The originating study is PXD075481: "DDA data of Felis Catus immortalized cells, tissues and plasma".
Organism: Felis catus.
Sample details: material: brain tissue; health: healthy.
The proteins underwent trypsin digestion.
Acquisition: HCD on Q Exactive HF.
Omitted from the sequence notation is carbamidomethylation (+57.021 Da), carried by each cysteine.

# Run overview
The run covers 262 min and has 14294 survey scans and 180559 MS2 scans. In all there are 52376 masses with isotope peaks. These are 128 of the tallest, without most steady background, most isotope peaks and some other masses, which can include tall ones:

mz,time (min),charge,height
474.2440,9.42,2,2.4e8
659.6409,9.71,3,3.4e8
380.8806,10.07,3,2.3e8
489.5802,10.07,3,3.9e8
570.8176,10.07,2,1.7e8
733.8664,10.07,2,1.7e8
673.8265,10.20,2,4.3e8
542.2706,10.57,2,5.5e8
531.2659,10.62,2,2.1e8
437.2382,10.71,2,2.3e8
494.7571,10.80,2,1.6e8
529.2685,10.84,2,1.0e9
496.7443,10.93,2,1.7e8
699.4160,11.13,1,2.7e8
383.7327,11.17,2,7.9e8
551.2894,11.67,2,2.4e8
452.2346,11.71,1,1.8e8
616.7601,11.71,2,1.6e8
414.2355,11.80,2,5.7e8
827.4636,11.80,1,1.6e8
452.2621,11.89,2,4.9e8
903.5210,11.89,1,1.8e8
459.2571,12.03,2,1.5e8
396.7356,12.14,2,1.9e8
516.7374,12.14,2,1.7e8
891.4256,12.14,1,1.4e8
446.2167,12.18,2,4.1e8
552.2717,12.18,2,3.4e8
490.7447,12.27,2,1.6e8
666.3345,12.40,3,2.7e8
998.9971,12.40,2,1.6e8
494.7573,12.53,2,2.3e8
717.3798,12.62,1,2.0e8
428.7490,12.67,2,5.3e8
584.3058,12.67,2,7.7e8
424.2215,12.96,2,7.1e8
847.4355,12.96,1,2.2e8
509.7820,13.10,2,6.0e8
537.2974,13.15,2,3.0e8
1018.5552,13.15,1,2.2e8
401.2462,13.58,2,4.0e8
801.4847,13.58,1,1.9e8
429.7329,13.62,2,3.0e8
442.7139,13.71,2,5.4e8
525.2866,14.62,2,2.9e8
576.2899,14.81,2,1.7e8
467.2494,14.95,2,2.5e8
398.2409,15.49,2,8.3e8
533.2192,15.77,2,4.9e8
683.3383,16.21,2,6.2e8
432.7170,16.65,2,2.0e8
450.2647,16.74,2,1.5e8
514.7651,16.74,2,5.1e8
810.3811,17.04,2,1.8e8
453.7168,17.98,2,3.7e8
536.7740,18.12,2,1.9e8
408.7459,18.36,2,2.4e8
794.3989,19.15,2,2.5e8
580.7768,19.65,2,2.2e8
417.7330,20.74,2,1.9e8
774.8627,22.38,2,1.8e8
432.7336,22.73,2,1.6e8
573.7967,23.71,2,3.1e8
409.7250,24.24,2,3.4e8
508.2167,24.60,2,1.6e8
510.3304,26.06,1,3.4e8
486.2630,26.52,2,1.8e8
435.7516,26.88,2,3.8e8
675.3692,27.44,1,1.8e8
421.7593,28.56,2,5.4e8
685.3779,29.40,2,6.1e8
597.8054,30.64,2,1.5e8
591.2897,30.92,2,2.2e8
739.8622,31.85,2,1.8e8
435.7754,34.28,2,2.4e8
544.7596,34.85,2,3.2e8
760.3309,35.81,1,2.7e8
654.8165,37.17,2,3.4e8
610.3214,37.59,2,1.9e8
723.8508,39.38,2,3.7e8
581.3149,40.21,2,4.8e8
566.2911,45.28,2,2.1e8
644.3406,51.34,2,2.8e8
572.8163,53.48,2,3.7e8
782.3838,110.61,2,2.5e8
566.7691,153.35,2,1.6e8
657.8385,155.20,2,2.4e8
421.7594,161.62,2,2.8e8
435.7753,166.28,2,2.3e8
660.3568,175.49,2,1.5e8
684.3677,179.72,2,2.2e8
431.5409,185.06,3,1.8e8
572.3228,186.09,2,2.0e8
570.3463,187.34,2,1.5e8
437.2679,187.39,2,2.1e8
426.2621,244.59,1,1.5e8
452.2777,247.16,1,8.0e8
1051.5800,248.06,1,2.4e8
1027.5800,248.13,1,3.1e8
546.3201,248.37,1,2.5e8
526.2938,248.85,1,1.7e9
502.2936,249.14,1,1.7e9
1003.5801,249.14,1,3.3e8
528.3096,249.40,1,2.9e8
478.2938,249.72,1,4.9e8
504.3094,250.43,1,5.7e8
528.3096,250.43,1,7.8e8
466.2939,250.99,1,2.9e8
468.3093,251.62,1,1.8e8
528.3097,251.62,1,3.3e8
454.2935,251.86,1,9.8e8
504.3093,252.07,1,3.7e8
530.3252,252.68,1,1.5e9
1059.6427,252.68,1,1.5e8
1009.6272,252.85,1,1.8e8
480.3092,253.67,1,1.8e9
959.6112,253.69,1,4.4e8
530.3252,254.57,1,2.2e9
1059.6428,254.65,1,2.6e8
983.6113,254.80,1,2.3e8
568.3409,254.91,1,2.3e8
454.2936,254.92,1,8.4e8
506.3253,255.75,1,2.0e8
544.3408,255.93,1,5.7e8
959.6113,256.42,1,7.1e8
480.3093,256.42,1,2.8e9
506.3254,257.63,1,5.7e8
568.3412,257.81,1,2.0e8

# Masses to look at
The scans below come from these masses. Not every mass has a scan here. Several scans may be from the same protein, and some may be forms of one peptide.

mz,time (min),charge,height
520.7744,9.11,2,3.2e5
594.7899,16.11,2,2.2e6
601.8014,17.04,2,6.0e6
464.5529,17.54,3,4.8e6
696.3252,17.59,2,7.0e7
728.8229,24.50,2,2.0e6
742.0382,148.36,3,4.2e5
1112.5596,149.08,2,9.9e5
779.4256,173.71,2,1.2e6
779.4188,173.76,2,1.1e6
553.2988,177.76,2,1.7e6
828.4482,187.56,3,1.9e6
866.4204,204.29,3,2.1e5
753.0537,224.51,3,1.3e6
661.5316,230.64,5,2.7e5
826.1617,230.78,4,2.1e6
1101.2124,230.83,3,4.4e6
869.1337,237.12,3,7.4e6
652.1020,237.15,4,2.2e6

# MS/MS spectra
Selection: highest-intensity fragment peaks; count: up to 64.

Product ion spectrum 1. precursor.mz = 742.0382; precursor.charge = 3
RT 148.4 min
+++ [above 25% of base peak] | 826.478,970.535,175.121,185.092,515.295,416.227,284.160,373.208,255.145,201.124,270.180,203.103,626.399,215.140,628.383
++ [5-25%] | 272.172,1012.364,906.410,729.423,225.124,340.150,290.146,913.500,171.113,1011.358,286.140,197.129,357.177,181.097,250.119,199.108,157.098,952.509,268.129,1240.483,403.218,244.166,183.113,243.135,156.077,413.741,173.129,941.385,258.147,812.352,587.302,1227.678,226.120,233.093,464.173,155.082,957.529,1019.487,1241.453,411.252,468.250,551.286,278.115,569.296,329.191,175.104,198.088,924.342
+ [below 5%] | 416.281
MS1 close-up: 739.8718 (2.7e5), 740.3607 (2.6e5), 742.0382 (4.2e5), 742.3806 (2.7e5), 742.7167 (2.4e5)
Fragment ions: 826.478 (y8); 970.535 (y10); 175.121 (y1); 185.092 (b2-H2O); 515.295 (y5); 416.227 (y4); 284.160 (b3-H2O); 255.145 (y2-NH3); 201.124 (TV internal); 270.180 (IVG internal); 203.103 (b2); 215.140 (TI internal); 628.383 (y6); 272.172 (y2); 729.423 (y7); 913.500 (y9); 171.113 (GL internal); 286.140 (SPT internal); 197.129 (TI-H2O internal); 181.097 (PT-H2O internal); 199.108 (PT internal); 157.098 (VG internal); 952.509 (y10-H2O); 268.129 (SPT-H2O internal); 403.218 (b4); 183.113 (TV-H2O internal); 413.741 (y8(2+)); 173.129 (TV-CO internal); 258.147 (y5(2+)); 587.302 (b6-H2O); 1227.678 (y13); 233.093 (TM internal)
Putative IDs:
1. TTVTTTMSSSSGLGSPTIVGSPR: very strong, 99%
From: MARVEL domain-containing protein (MYADM, A0ABI7YKD4)

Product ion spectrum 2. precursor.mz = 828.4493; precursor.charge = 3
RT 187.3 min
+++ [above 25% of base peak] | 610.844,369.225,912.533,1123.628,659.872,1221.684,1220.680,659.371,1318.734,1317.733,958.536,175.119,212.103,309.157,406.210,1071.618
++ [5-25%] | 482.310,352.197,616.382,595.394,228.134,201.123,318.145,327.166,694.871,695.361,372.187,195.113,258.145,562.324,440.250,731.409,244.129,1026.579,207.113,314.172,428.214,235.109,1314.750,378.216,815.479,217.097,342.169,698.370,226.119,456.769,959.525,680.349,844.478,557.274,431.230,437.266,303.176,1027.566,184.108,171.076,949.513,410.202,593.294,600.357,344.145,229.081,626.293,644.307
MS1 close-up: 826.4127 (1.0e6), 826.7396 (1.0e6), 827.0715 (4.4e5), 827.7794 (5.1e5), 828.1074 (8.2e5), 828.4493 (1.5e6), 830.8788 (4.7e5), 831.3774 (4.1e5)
Fragment ions: nothing assigned
Putative IDs: unidentified

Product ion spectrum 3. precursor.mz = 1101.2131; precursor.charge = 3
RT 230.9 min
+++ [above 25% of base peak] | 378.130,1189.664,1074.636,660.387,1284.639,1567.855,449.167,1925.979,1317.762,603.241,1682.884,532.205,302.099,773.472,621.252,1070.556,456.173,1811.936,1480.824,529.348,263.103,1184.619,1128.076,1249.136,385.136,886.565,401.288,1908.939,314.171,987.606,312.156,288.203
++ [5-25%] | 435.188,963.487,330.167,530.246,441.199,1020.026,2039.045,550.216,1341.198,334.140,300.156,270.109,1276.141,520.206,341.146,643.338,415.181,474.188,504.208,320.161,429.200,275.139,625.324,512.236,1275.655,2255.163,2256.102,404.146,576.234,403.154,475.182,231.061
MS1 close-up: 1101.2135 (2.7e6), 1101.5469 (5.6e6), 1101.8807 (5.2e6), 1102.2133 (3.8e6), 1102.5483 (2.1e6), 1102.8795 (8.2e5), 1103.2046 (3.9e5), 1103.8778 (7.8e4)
Fragment ions: 378.130 (FDD internal); 1189.664 (y10); 1074.636 (y9); 660.387 (y5); 1284.639 (y22(2+)); 1567.855 (y13); 449.167 (AFDD internal); 1925.979 (y16); 1317.762 (y11); 603.241 (b6-H2O); 1682.884 (y14); 532.205 (b5-H2O); 302.099 (DDA internal); 773.472 (y6); 621.252 (b6); 1070.556 (y18(2+)); 1811.936 (y15); 1480.824 (y12); 529.348 (y4); 263.103 (FD internal); 1184.619 (y20(2+)); 1128.076 (y19(2+)); 1249.136 (y21(2+)); 886.565 (y7); 401.288 (y3); 1908.939 (y16-NH3); 314.171 (IAE internal); 987.606 (y8); 312.156 (LDT-H2O internal); 288.203 (y2); 435.188 (b4); 963.487 (y16(2+)); 330.167 (LDT internal); 1020.026 (y17(2+)); 2039.045 (y17); 550.216 (b5); 1341.198 (y23(2+)); 334.140 (AFD internal); 300.156 (DAI internal); 1276.141 (y22-NH3(2+)); 415.181 (DDAI internal); 320.161 (b3); 429.200 (AELD internal); 1275.655 (y22-H2O(2+)); 231.061 (DD internal)
Putative IDs:
1. TAFDDAIAELDTLNEDSYKDSTLIMQLLR: very strong, 99%
From: 14-3-3 domain-containing protein (YWHAG, A0ABI7WEA2)

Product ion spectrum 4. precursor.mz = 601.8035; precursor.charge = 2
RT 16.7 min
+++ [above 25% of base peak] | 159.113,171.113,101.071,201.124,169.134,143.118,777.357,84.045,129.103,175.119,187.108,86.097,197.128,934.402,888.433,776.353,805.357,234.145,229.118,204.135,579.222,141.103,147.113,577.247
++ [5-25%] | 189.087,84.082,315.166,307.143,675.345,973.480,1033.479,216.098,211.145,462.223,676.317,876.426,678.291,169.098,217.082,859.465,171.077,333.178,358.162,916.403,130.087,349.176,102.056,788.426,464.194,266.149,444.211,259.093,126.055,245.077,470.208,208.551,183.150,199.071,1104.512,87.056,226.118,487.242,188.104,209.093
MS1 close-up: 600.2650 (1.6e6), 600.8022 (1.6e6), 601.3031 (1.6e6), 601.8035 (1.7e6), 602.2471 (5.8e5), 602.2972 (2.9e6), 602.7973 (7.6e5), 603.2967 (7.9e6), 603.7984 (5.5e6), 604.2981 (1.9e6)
Fragment ions: 159.113 (a2); 101.071 (immonium Q); 84.045 (immonium Q-NH3); 129.103 (y1-H2O); 187.108 (b2); 86.097 (immonium L/I); 888.433 (y8); 234.145 (y2); 579.222 (y5); 147.113 (y1); 84.082 (immonium K-NH3); 315.166 (b3); 678.291 (y6); 169.098 (b2-H2O); 130.087 (y1-NH3); 349.176 (y3)
Putative IDs:
1. SVQPLVDDDSK: very strong, 99%
From: Phosphodiesterase (PDE1B, A0ABI8A2U4)

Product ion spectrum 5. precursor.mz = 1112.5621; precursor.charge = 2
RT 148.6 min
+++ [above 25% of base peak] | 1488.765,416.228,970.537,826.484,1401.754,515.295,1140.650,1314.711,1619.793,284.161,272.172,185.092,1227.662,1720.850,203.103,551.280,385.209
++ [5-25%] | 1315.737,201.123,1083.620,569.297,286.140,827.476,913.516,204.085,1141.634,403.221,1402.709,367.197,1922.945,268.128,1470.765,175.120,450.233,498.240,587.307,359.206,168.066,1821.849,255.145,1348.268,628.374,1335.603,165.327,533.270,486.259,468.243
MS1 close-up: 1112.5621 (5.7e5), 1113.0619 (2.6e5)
Same neutral mass as scan 1, at another charge and at about the same time. Recurring here: scan 1's y2, y4, y5, y6, y8, y9, y10 and y13.
Fragment ions: 1488.765 (y16); 416.228 (y4); 970.537 (y10); 826.484 (y8); 1401.754 (y15); 515.295 (y5); 1140.650 (y12); 1314.711 (y14); 1619.793 (y17); 284.161 (b3-H2O); 272.172 (y2); 185.092 (b2-H2O); 1227.662 (y13); 1720.850 (y18); 203.103 (b2); 385.209 (b4-H2O); 201.123 (TV internal); 1083.620 (y11); 286.140 (SPT internal); 913.516 (y9); 403.221 (b4); 1922.945 (y20); 268.128 (SPT-H2O internal); 1470.765 (y16-H2O); 175.120 (y1); 587.307 (b6-H2O); 359.206 (y3); 255.145 (y2-NH3); 628.374 (y6); 486.259 (b5-H2O)
Putative IDs:
1. TTVTTTMSSSSGLGSPTIVGSPR: very strong, 99%
From: MARVEL domain-containing protein (MYADM, A0ABI7YKD4)

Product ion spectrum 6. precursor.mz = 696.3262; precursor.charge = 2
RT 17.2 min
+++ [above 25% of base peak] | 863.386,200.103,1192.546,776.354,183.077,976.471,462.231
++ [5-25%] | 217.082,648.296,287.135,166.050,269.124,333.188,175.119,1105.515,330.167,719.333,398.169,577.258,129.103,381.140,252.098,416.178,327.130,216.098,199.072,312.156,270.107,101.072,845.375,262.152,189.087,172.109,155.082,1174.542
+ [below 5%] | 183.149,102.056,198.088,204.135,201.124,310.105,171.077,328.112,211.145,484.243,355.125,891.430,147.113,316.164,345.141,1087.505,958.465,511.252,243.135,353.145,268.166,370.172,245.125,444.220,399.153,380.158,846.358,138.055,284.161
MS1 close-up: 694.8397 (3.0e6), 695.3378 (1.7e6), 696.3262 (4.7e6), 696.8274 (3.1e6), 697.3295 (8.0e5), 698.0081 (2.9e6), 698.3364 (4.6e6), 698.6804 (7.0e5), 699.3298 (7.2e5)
Fragment ions: 863.386 (y9); 200.103 (b2); 1192.546 (y12); 776.354 (y8); 183.077 (b2-NH3); 976.471 (y10); 462.231 (y4); 217.082 (SE internal); 648.296 (y6); 287.135 (b3); 269.124 (b3-H2O); 333.188 (y3); 175.119 (y1); 1105.515 (y11); 330.167 (SEL internal); 719.333 (y7); 398.169 (b4-H2O); 577.258 (y5); 416.178 (b4); 327.130 (QSE-H2O internal); 216.098 (QS internal); 199.072 (SE-H2O internal); 312.156 (SEL-H2O internal); 270.107 (b3-NH3); 101.072 (immonium Q); 845.375 (y9-H2O); 262.152 (y2); 189.087 (SE-CO internal); 172.109 (a2); 1174.542 (y12-H2O); 102.056 (immonium E); 198.088 (QS-H2O internal); 201.124 (LS internal); 316.164 (y3-NH3); 345.141 (QSE internal); 1087.505 (y11-H2O); 958.465 (y10-H2O); 511.252 (b5-H2O); 243.135 (EL internal); 245.125 (y2-NH3); 444.220 (y4-H2O); 399.153 (b4-NH3); 846.358 (y9-NH3)
Putative IDs:
1. AQSELSGAADEASR: very strong, 99%
From: ATP synthase F(1) complex subunit delta, mitochondrial (ATP5F1D, A0ABI7ZYB1)

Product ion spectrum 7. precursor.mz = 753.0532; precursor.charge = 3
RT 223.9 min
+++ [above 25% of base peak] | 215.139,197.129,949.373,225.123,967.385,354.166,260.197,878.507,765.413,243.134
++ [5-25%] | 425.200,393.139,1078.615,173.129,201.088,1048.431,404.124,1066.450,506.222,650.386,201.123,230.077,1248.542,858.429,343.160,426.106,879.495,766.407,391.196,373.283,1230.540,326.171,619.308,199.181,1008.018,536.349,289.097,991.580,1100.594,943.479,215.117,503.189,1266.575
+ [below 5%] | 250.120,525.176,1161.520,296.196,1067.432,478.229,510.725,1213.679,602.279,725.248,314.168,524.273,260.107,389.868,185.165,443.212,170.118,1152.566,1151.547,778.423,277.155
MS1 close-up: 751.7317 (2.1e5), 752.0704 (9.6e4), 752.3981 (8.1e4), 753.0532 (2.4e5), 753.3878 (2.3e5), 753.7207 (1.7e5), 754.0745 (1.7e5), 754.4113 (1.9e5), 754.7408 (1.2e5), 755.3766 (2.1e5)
Fragment ions: 215.139 (a2); 949.373 (b8-H2O); 225.123 (b2-H2O); 967.385 (b8); 354.166 (b3-H2O); 260.197 (y2); 878.507 (y7); 765.413 (y6); 243.134 (b2); 425.200 (b4-H2O); 393.139 (DNY internal); 1078.615 (y9); 173.129 (LS-CO internal); 201.088 (EA internal); 1048.431 (b9-H2O); 1066.450 (b9); 506.222 (LDNY internal); 650.386 (y5); 201.123 (LS internal); 230.077 (DN internal); 1248.542 (b11-H2O); 858.429 (y14(2+)); 343.160 (LDN internal); 426.106 (CQD(na) internal); 391.196 (NYL internal); 373.283 (y3); 1008.018 (y17(2+)); 536.349 (y4); 289.097 (CQ internal); 991.580 (y8); 943.479 (y16(2+)); 1266.575 (b11); 525.176 (VCQD(na) internal); 1161.520 (b10-H2O); 478.229 (QD(na)VL internal); 524.273 (b5-H2O); 260.107 (VC internal); 443.212 (b4); 778.423 (y13(2+)); 277.155 (YL internal)
Putative IDs:
1. ELEAVCQDVLSLLDNYLIK + a sodium ion in place of a proton (+21.982 Da) (site open): strong, 90%
From: 14-3-3 domain-containing protein (YWHAG, A0ABI7WEA2)

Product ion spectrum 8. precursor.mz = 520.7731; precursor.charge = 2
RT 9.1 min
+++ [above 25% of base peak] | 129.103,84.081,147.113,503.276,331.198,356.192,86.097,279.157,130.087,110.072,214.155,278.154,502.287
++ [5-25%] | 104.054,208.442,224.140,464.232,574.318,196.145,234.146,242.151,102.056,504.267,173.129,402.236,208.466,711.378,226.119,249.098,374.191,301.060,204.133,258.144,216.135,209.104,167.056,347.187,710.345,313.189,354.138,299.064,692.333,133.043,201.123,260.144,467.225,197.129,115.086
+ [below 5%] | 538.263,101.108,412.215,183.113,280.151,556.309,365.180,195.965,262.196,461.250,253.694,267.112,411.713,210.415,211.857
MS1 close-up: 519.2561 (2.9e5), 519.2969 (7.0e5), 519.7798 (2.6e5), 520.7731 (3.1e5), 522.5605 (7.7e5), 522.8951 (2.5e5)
Fragment ions: 129.103 (y1-H2O); 84.081 (immonium K-NH3); 147.113 (y1); 503.276 (y5); 331.198 (y3); 356.192 (y7(2+)); 86.097 (immonium L/I); 130.087 (y1-NH3); 110.072 (immonium H); 464.232 (y9(2+)); 574.318 (y6); 234.146 (y2); 102.056 (immonium E); 173.129 (a2); 402.236 (y4); 711.378 (y7); 216.135 (y2-H2O); 209.104 (HA internal); 347.187 (y7-H2O(2+)); 710.345 (b7); 313.189 (y3-H2O); 692.333 (b7-H2O); 201.123 (b2); 467.225 (b4); 538.263 (b5); 101.108 (immonium K); 183.113 (b2-H2O); 556.309 (y6-H2O); 411.713 (y8-H2O(2+))
Putative IDs:
1. LSEHATAPSK: very strong, 99%
From: Deoxyuridine 5'-triphosphate nucleotidohydrolase (DUT, A0ABI7XTC9)

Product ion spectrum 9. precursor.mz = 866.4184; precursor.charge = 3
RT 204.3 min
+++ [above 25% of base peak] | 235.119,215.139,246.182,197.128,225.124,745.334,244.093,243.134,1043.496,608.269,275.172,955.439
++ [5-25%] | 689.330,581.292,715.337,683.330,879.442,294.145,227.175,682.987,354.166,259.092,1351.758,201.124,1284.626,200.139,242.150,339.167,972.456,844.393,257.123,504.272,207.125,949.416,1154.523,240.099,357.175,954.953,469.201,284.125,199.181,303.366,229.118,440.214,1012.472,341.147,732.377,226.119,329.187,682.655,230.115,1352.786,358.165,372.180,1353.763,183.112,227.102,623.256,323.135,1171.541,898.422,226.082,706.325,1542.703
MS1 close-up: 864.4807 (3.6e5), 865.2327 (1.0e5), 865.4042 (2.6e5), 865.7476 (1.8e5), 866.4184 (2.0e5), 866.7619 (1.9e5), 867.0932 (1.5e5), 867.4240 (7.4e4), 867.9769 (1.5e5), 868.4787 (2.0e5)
Fragment ions: 215.139 (a2); 225.124 (b2-H2O); 745.334 (y7); 244.093 (DGA internal); 243.134 (b2); 1043.496 (y10); 608.269 (y6); 275.172 (y3); 955.439 (y9-NH3); 581.292 (b5-H2O); 354.166 (b3-H2O); 201.124 (y2-NH3); 1284.626 (y12); 200.139 (y2-H2O); 339.167 (LEN-H2O internal); 972.456 (y9); 844.393 (y8); 1154.523 (y11-NH3); 357.175 (LEN internal); 469.201 (b4-NH3); 372.180 (b3); 1171.541 (y11); 1542.703 (y14)
Putative IDs:
1. ELENLQQTVEELQAQVHSMDGAK: very strong, 99%
From: GRIP1 associated protein 1 (GRIPAP1, A0ABI7W379)

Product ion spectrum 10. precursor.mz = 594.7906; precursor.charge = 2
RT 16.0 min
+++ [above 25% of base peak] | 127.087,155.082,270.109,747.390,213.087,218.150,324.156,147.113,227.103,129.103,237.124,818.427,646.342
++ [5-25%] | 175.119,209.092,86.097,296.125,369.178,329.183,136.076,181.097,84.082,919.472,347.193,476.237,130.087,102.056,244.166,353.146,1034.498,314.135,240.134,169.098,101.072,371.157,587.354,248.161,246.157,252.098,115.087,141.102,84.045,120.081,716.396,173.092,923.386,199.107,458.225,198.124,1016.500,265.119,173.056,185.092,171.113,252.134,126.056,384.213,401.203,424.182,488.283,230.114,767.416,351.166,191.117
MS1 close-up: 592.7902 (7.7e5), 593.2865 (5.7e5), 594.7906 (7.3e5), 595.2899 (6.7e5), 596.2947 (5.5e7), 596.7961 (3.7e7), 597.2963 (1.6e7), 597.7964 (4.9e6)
Fragment ions: 127.087 (a2); 155.082 (b2); 270.109 (b3); 747.390 (y7); 213.087 (PD internal); 218.150 (y2); 147.113 (y1); 129.103 (y1-H2O); 818.427 (y8); 646.342 (y6); 86.097 (immonium L/I); 296.125 (PDT-H2O internal); 329.183 (y3-H2O); 84.082 (immonium K-NH3); 919.472 (y9); 347.193 (y3); 476.237 (y4); 130.087 (y1-NH3); 102.056 (immonium E); 353.146 (b4-H2O); 1034.498 (y10); 314.135 (PDT internal); 371.157 (b4); 252.098 (b3-H2O); 84.045 (immonium E-H2O); 173.092 (TA internal); 458.225 (y4-H2O); 1016.500 (y10-H2O); 185.092 (PD-CO internal); 171.113 (GL internal); 401.203 (y8-NH3(2+)); 424.182 (b5-H2O); 230.114 (ATG internal)
Putative IDs:
1. GPDTATGLEEAK: very strong, 99%
From: AP-2 complex subunit alpha (AP2A2, A0ABI7W592)

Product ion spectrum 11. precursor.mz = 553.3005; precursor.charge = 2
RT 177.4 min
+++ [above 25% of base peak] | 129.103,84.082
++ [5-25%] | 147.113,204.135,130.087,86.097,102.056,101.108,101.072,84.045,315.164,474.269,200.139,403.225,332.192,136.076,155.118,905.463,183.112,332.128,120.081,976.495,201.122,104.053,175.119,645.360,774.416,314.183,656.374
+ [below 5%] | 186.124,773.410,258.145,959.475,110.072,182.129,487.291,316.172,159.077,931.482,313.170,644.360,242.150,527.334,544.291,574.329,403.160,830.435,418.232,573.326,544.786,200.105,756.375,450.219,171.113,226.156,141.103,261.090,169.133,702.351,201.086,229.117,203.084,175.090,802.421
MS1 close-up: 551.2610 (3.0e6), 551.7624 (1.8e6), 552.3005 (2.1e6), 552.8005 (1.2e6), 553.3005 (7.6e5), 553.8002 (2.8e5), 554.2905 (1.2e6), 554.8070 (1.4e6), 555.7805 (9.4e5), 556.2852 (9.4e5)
Fragment ions: 129.103 (y1-H2O); 84.082 (immonium K-NH3); 147.113 (y1); 130.087 (y1-NH3); 102.056 (immonium E); 101.108 (immonium K); 84.045 (immonium E-H2O); 656.374 (b6); 258.145 (y2-H2O); 959.475 (b9); 931.482 (y9-H2O); 527.334 (b5); 544.291 (parent-H2O(2+)); 830.435 (b8); 544.786 (parent-NH3(2+)); 450.219 (y4)
Putative IDs:
1. RATVVESSEK: moderate, 70%
2. something unlisted: very weak, 30%
From: 14-3-3 domain-containing protein (YWHAG, A0ABI7WEA2), if the peptide is right

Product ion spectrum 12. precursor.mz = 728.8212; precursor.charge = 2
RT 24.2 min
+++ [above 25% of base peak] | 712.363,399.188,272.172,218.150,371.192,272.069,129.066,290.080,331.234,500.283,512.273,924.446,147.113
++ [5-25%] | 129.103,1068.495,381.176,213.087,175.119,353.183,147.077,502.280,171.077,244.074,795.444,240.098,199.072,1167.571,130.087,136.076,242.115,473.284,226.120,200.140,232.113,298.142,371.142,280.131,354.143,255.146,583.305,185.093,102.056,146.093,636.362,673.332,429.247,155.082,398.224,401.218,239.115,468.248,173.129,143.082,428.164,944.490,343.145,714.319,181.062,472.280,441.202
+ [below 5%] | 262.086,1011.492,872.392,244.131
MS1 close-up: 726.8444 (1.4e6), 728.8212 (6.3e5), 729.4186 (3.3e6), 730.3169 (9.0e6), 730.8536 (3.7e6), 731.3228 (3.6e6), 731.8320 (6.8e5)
Fragment ions: 712.363 (y6); 272.172 (y2); 272.069 (b2-H2O); 290.080 (b2); 500.283 (y4); 924.446 (y8); 1068.495 (y10); 175.119 (y1); 1167.571 (y11); 242.115 (GSP internal); 226.120 (VGS-H2O internal); 371.142 (b3-H2O); 255.146 (y2-NH3); 102.056 (a1); 401.218 (y3); 428.164 (b4-H2O); 441.202 (PDVE internal); 262.086 (a2); 244.131 (VGS internal)
Putative IDs:
1. ECVGSPDPDVEPR: very strong, 99%
From: GRIP1 associated protein 1 (GRIPAP1, A0ABI7W379)

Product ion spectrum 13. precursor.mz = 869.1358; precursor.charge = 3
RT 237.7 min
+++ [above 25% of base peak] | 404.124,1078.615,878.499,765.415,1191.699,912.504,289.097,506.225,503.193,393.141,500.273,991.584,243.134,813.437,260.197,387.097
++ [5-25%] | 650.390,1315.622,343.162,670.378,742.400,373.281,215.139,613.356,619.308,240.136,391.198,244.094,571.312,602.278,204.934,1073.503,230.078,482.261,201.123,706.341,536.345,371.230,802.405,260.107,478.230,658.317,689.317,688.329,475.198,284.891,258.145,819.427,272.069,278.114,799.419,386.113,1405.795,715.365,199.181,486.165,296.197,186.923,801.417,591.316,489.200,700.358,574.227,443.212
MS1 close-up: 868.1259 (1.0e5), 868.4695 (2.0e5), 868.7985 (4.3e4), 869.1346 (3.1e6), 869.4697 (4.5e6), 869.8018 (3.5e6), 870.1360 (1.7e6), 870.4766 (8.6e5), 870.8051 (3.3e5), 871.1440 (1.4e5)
Compared with scan 7, this peptide measures about 348.25 Da heavier. Shared peaks include scan 7's y2, y3, y4, y5, y6, y7, y8 and y9. Shifted by that mass: scan 7's b8 to 1315.622 (b11 here).
Fragment ions: 404.124 (CQD internal); 1078.615 (y9); 878.499 (y7); 765.415 (y6); 1191.699 (y10); 912.504 (b8); 289.097 (CQ internal); 506.225 (LDNY internal); 503.193 (VCQD internal); 393.141 (DNY internal); 500.273 (b4); 991.584 (y8); 243.134 (b2); 813.437 (b7); 260.197 (y2); 650.390 (y5); 1315.622 (b11); 343.162 (QDV internal); 742.400 (b6); 373.281 (y3); 215.139 (a2); 613.356 (b5); 240.136 (EK-H2O internal); 391.198 (NYL internal); 244.094 (QD internal); 230.078 (DN internal); 482.261 (b4-H2O); 201.123 (LS internal); 536.345 (y4); 371.230 (b3); 260.107 (VC internal); 658.317 (b11(2+)); 258.145 (EK internal); 278.114 (NY internal); 1405.795 (y12); 443.212 (ELEA internal)
Putative IDs:
1. IEKELEAVCQDVLSLLDNYLIK: very strong, 99%
From: 14-3-3 domain-containing protein (YWHAG, A0ABI7WEA2)

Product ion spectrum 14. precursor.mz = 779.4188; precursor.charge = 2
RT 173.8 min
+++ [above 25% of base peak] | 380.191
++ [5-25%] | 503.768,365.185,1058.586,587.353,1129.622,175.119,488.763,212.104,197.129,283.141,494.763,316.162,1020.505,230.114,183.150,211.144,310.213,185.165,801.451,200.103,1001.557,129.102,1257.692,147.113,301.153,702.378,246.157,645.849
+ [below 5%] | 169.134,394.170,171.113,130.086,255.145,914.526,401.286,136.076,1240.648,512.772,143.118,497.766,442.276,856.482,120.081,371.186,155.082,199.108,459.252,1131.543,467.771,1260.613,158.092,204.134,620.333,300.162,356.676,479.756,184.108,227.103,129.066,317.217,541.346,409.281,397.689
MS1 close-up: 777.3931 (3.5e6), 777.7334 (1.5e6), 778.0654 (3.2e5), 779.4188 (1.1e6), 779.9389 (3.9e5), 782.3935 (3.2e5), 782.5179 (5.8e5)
Fragment ions: 1058.586 (y10); 587.353 (y5); 1129.622 (y11); 175.119 (y1); 212.104 (b3-H2O); 283.141 (b4-H2O); 230.114 (b3); 801.451 (y7); 1001.557 (y9); 1257.692 (y12); 301.153 (b4); 702.378 (y6); 914.526 (y8); 401.286 (y3); 1240.648 (y12-NH3); 158.092 (y1-NH3); 620.333 (y12-H2O(2+)); 129.066 (b2)
Putative IDs:
1. AGTAQAGSLVDGELLR: very strong, 99%
From: GRIP1 associated protein 1 (GRIPAP1, A0ABI7W379)

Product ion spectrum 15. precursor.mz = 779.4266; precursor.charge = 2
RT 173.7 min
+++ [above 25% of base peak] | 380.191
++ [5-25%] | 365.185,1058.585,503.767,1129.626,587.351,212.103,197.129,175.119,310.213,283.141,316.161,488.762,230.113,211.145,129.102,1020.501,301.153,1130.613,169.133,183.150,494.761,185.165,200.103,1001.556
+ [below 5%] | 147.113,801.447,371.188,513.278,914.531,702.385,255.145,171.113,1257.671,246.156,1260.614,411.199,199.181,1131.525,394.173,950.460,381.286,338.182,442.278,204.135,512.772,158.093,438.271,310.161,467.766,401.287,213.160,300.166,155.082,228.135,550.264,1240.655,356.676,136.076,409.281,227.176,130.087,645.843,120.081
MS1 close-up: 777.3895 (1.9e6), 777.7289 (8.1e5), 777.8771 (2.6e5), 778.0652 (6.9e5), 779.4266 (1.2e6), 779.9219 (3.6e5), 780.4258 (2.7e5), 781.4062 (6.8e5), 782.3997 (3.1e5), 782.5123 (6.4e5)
Same precursor as scan 14 and at about the same time. Shared peaks include scan 14's y5, y6, y7, y8, y9, y10, y11 and y12.
Fragment ions: 1058.585 (y10); 1129.626 (y11); 587.351 (y5); 212.103 (b3-H2O); 175.119 (y1); 283.141 (b4-H2O); 230.113 (b3); 301.153 (b4); 1001.556 (y9); 801.447 (y7); 914.531 (y8); 702.385 (y6); 1257.671 (y12); 411.199 (b5-H2O); 158.093 (y1-NH3); 401.287 (y3); 1240.655 (y12-NH3)
Putative IDs:
1. AGTAQAGSLVDGELLR: very strong, 99%
From: GRIP1 associated protein 1 (GRIPAP1, A0ABI7W379)

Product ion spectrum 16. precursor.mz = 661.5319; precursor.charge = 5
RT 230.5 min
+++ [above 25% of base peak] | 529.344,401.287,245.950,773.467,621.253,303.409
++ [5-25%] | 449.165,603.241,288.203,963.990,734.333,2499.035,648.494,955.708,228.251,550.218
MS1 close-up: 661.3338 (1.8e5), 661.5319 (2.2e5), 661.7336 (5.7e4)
Fragment ions: 529.344 (y4); 401.287 (y3); 773.467 (y6); 621.253 (b6); 449.165 (AFDD internal); 603.241 (b6-H2O); 288.203 (y2); 734.333 (b7); 550.218 (b5)
Putative IDs:
1. TAFDDAIAELDTLNEDSYKDSTLIMQLLR via the M+2 peak: weak, 50%
2. TAFDDAIAELDTLN(deam)EDSYKDSTLIMQLLR via the M+1 peak: weak, 40%
A deamidated peptide is hard to tell from a heavier isotope of the unmodified one.
From: 14-3-3 domain-containing protein (YWHAG, A0ABI7WEA2)

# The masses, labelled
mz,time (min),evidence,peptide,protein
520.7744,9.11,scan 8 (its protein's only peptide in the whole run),LSEHATAPSK,DUT (rests on one peptide)
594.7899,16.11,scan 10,GPDTATGLEEAK,AP2A2
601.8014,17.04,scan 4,SVQPLVDDDSK,PDE1B
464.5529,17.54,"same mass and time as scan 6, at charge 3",AQSELSGAADEASR,ATP5F1D
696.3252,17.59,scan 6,AQSELSGAADEASR,ATP5F1D
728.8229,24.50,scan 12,ECVGSPDPDVEPR,GRIPAP1
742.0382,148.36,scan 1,TTVTTTMSSSSGLGSPTIVGSPR,MYADM
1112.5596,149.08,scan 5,TTVTTTMSSSSGLGSPTIVGSPR,MYADM
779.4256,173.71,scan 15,AGTAQAGSLVDGELLR,GRIPAP1
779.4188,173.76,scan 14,AGTAQAGSLVDGELLR,GRIPAP1
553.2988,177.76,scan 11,RATVVESSEK (uncertain),"YWHAG, if the peptide is right"
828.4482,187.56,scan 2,unknown,-
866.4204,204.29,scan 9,ELENLQQTVEELQAQVHSMDGAK,GRIPAP1
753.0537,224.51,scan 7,"ELEAVCQDVLSLLDNYLIK and a sodium ion in place of a proton (+21.982 Da), position not fixed by the fragments",YWHAG
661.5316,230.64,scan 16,TAFDDAIAELDTLNEDSYKDSTLIMQLLR via the M+2 peak (uncertain),YWHAG
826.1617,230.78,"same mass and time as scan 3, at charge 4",TAFDDAIAELDTLNEDSYKDSTLIMQLLR,YWHAG
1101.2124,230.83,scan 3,TAFDDAIAELDTLNEDSYKDSTLIMQLLR,YWHAG
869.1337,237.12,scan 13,IEKELEAVCQDVLSLLDNYLIK,YWHAG
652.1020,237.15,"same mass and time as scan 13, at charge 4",IEKELEAVCQDVLSLLDNYLIK,YWHAG

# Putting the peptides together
- Scans 3, 7, 13 and 16: 3 peptides of 14-3-3 domain-containing protein (YWHAG, A0ABI7WEA2). These scans cover residues 89-110 and 199-227 of its 251 residues. Scan 11 may belong here too.
- Scans 9, 12, 14 and 15: 3 peptides of GRIP1 associated protein 1 (GRIPAP1, A0ABI7W379). These scans cover residues 124-139, 500-522 and 826-838 of its 841 residues.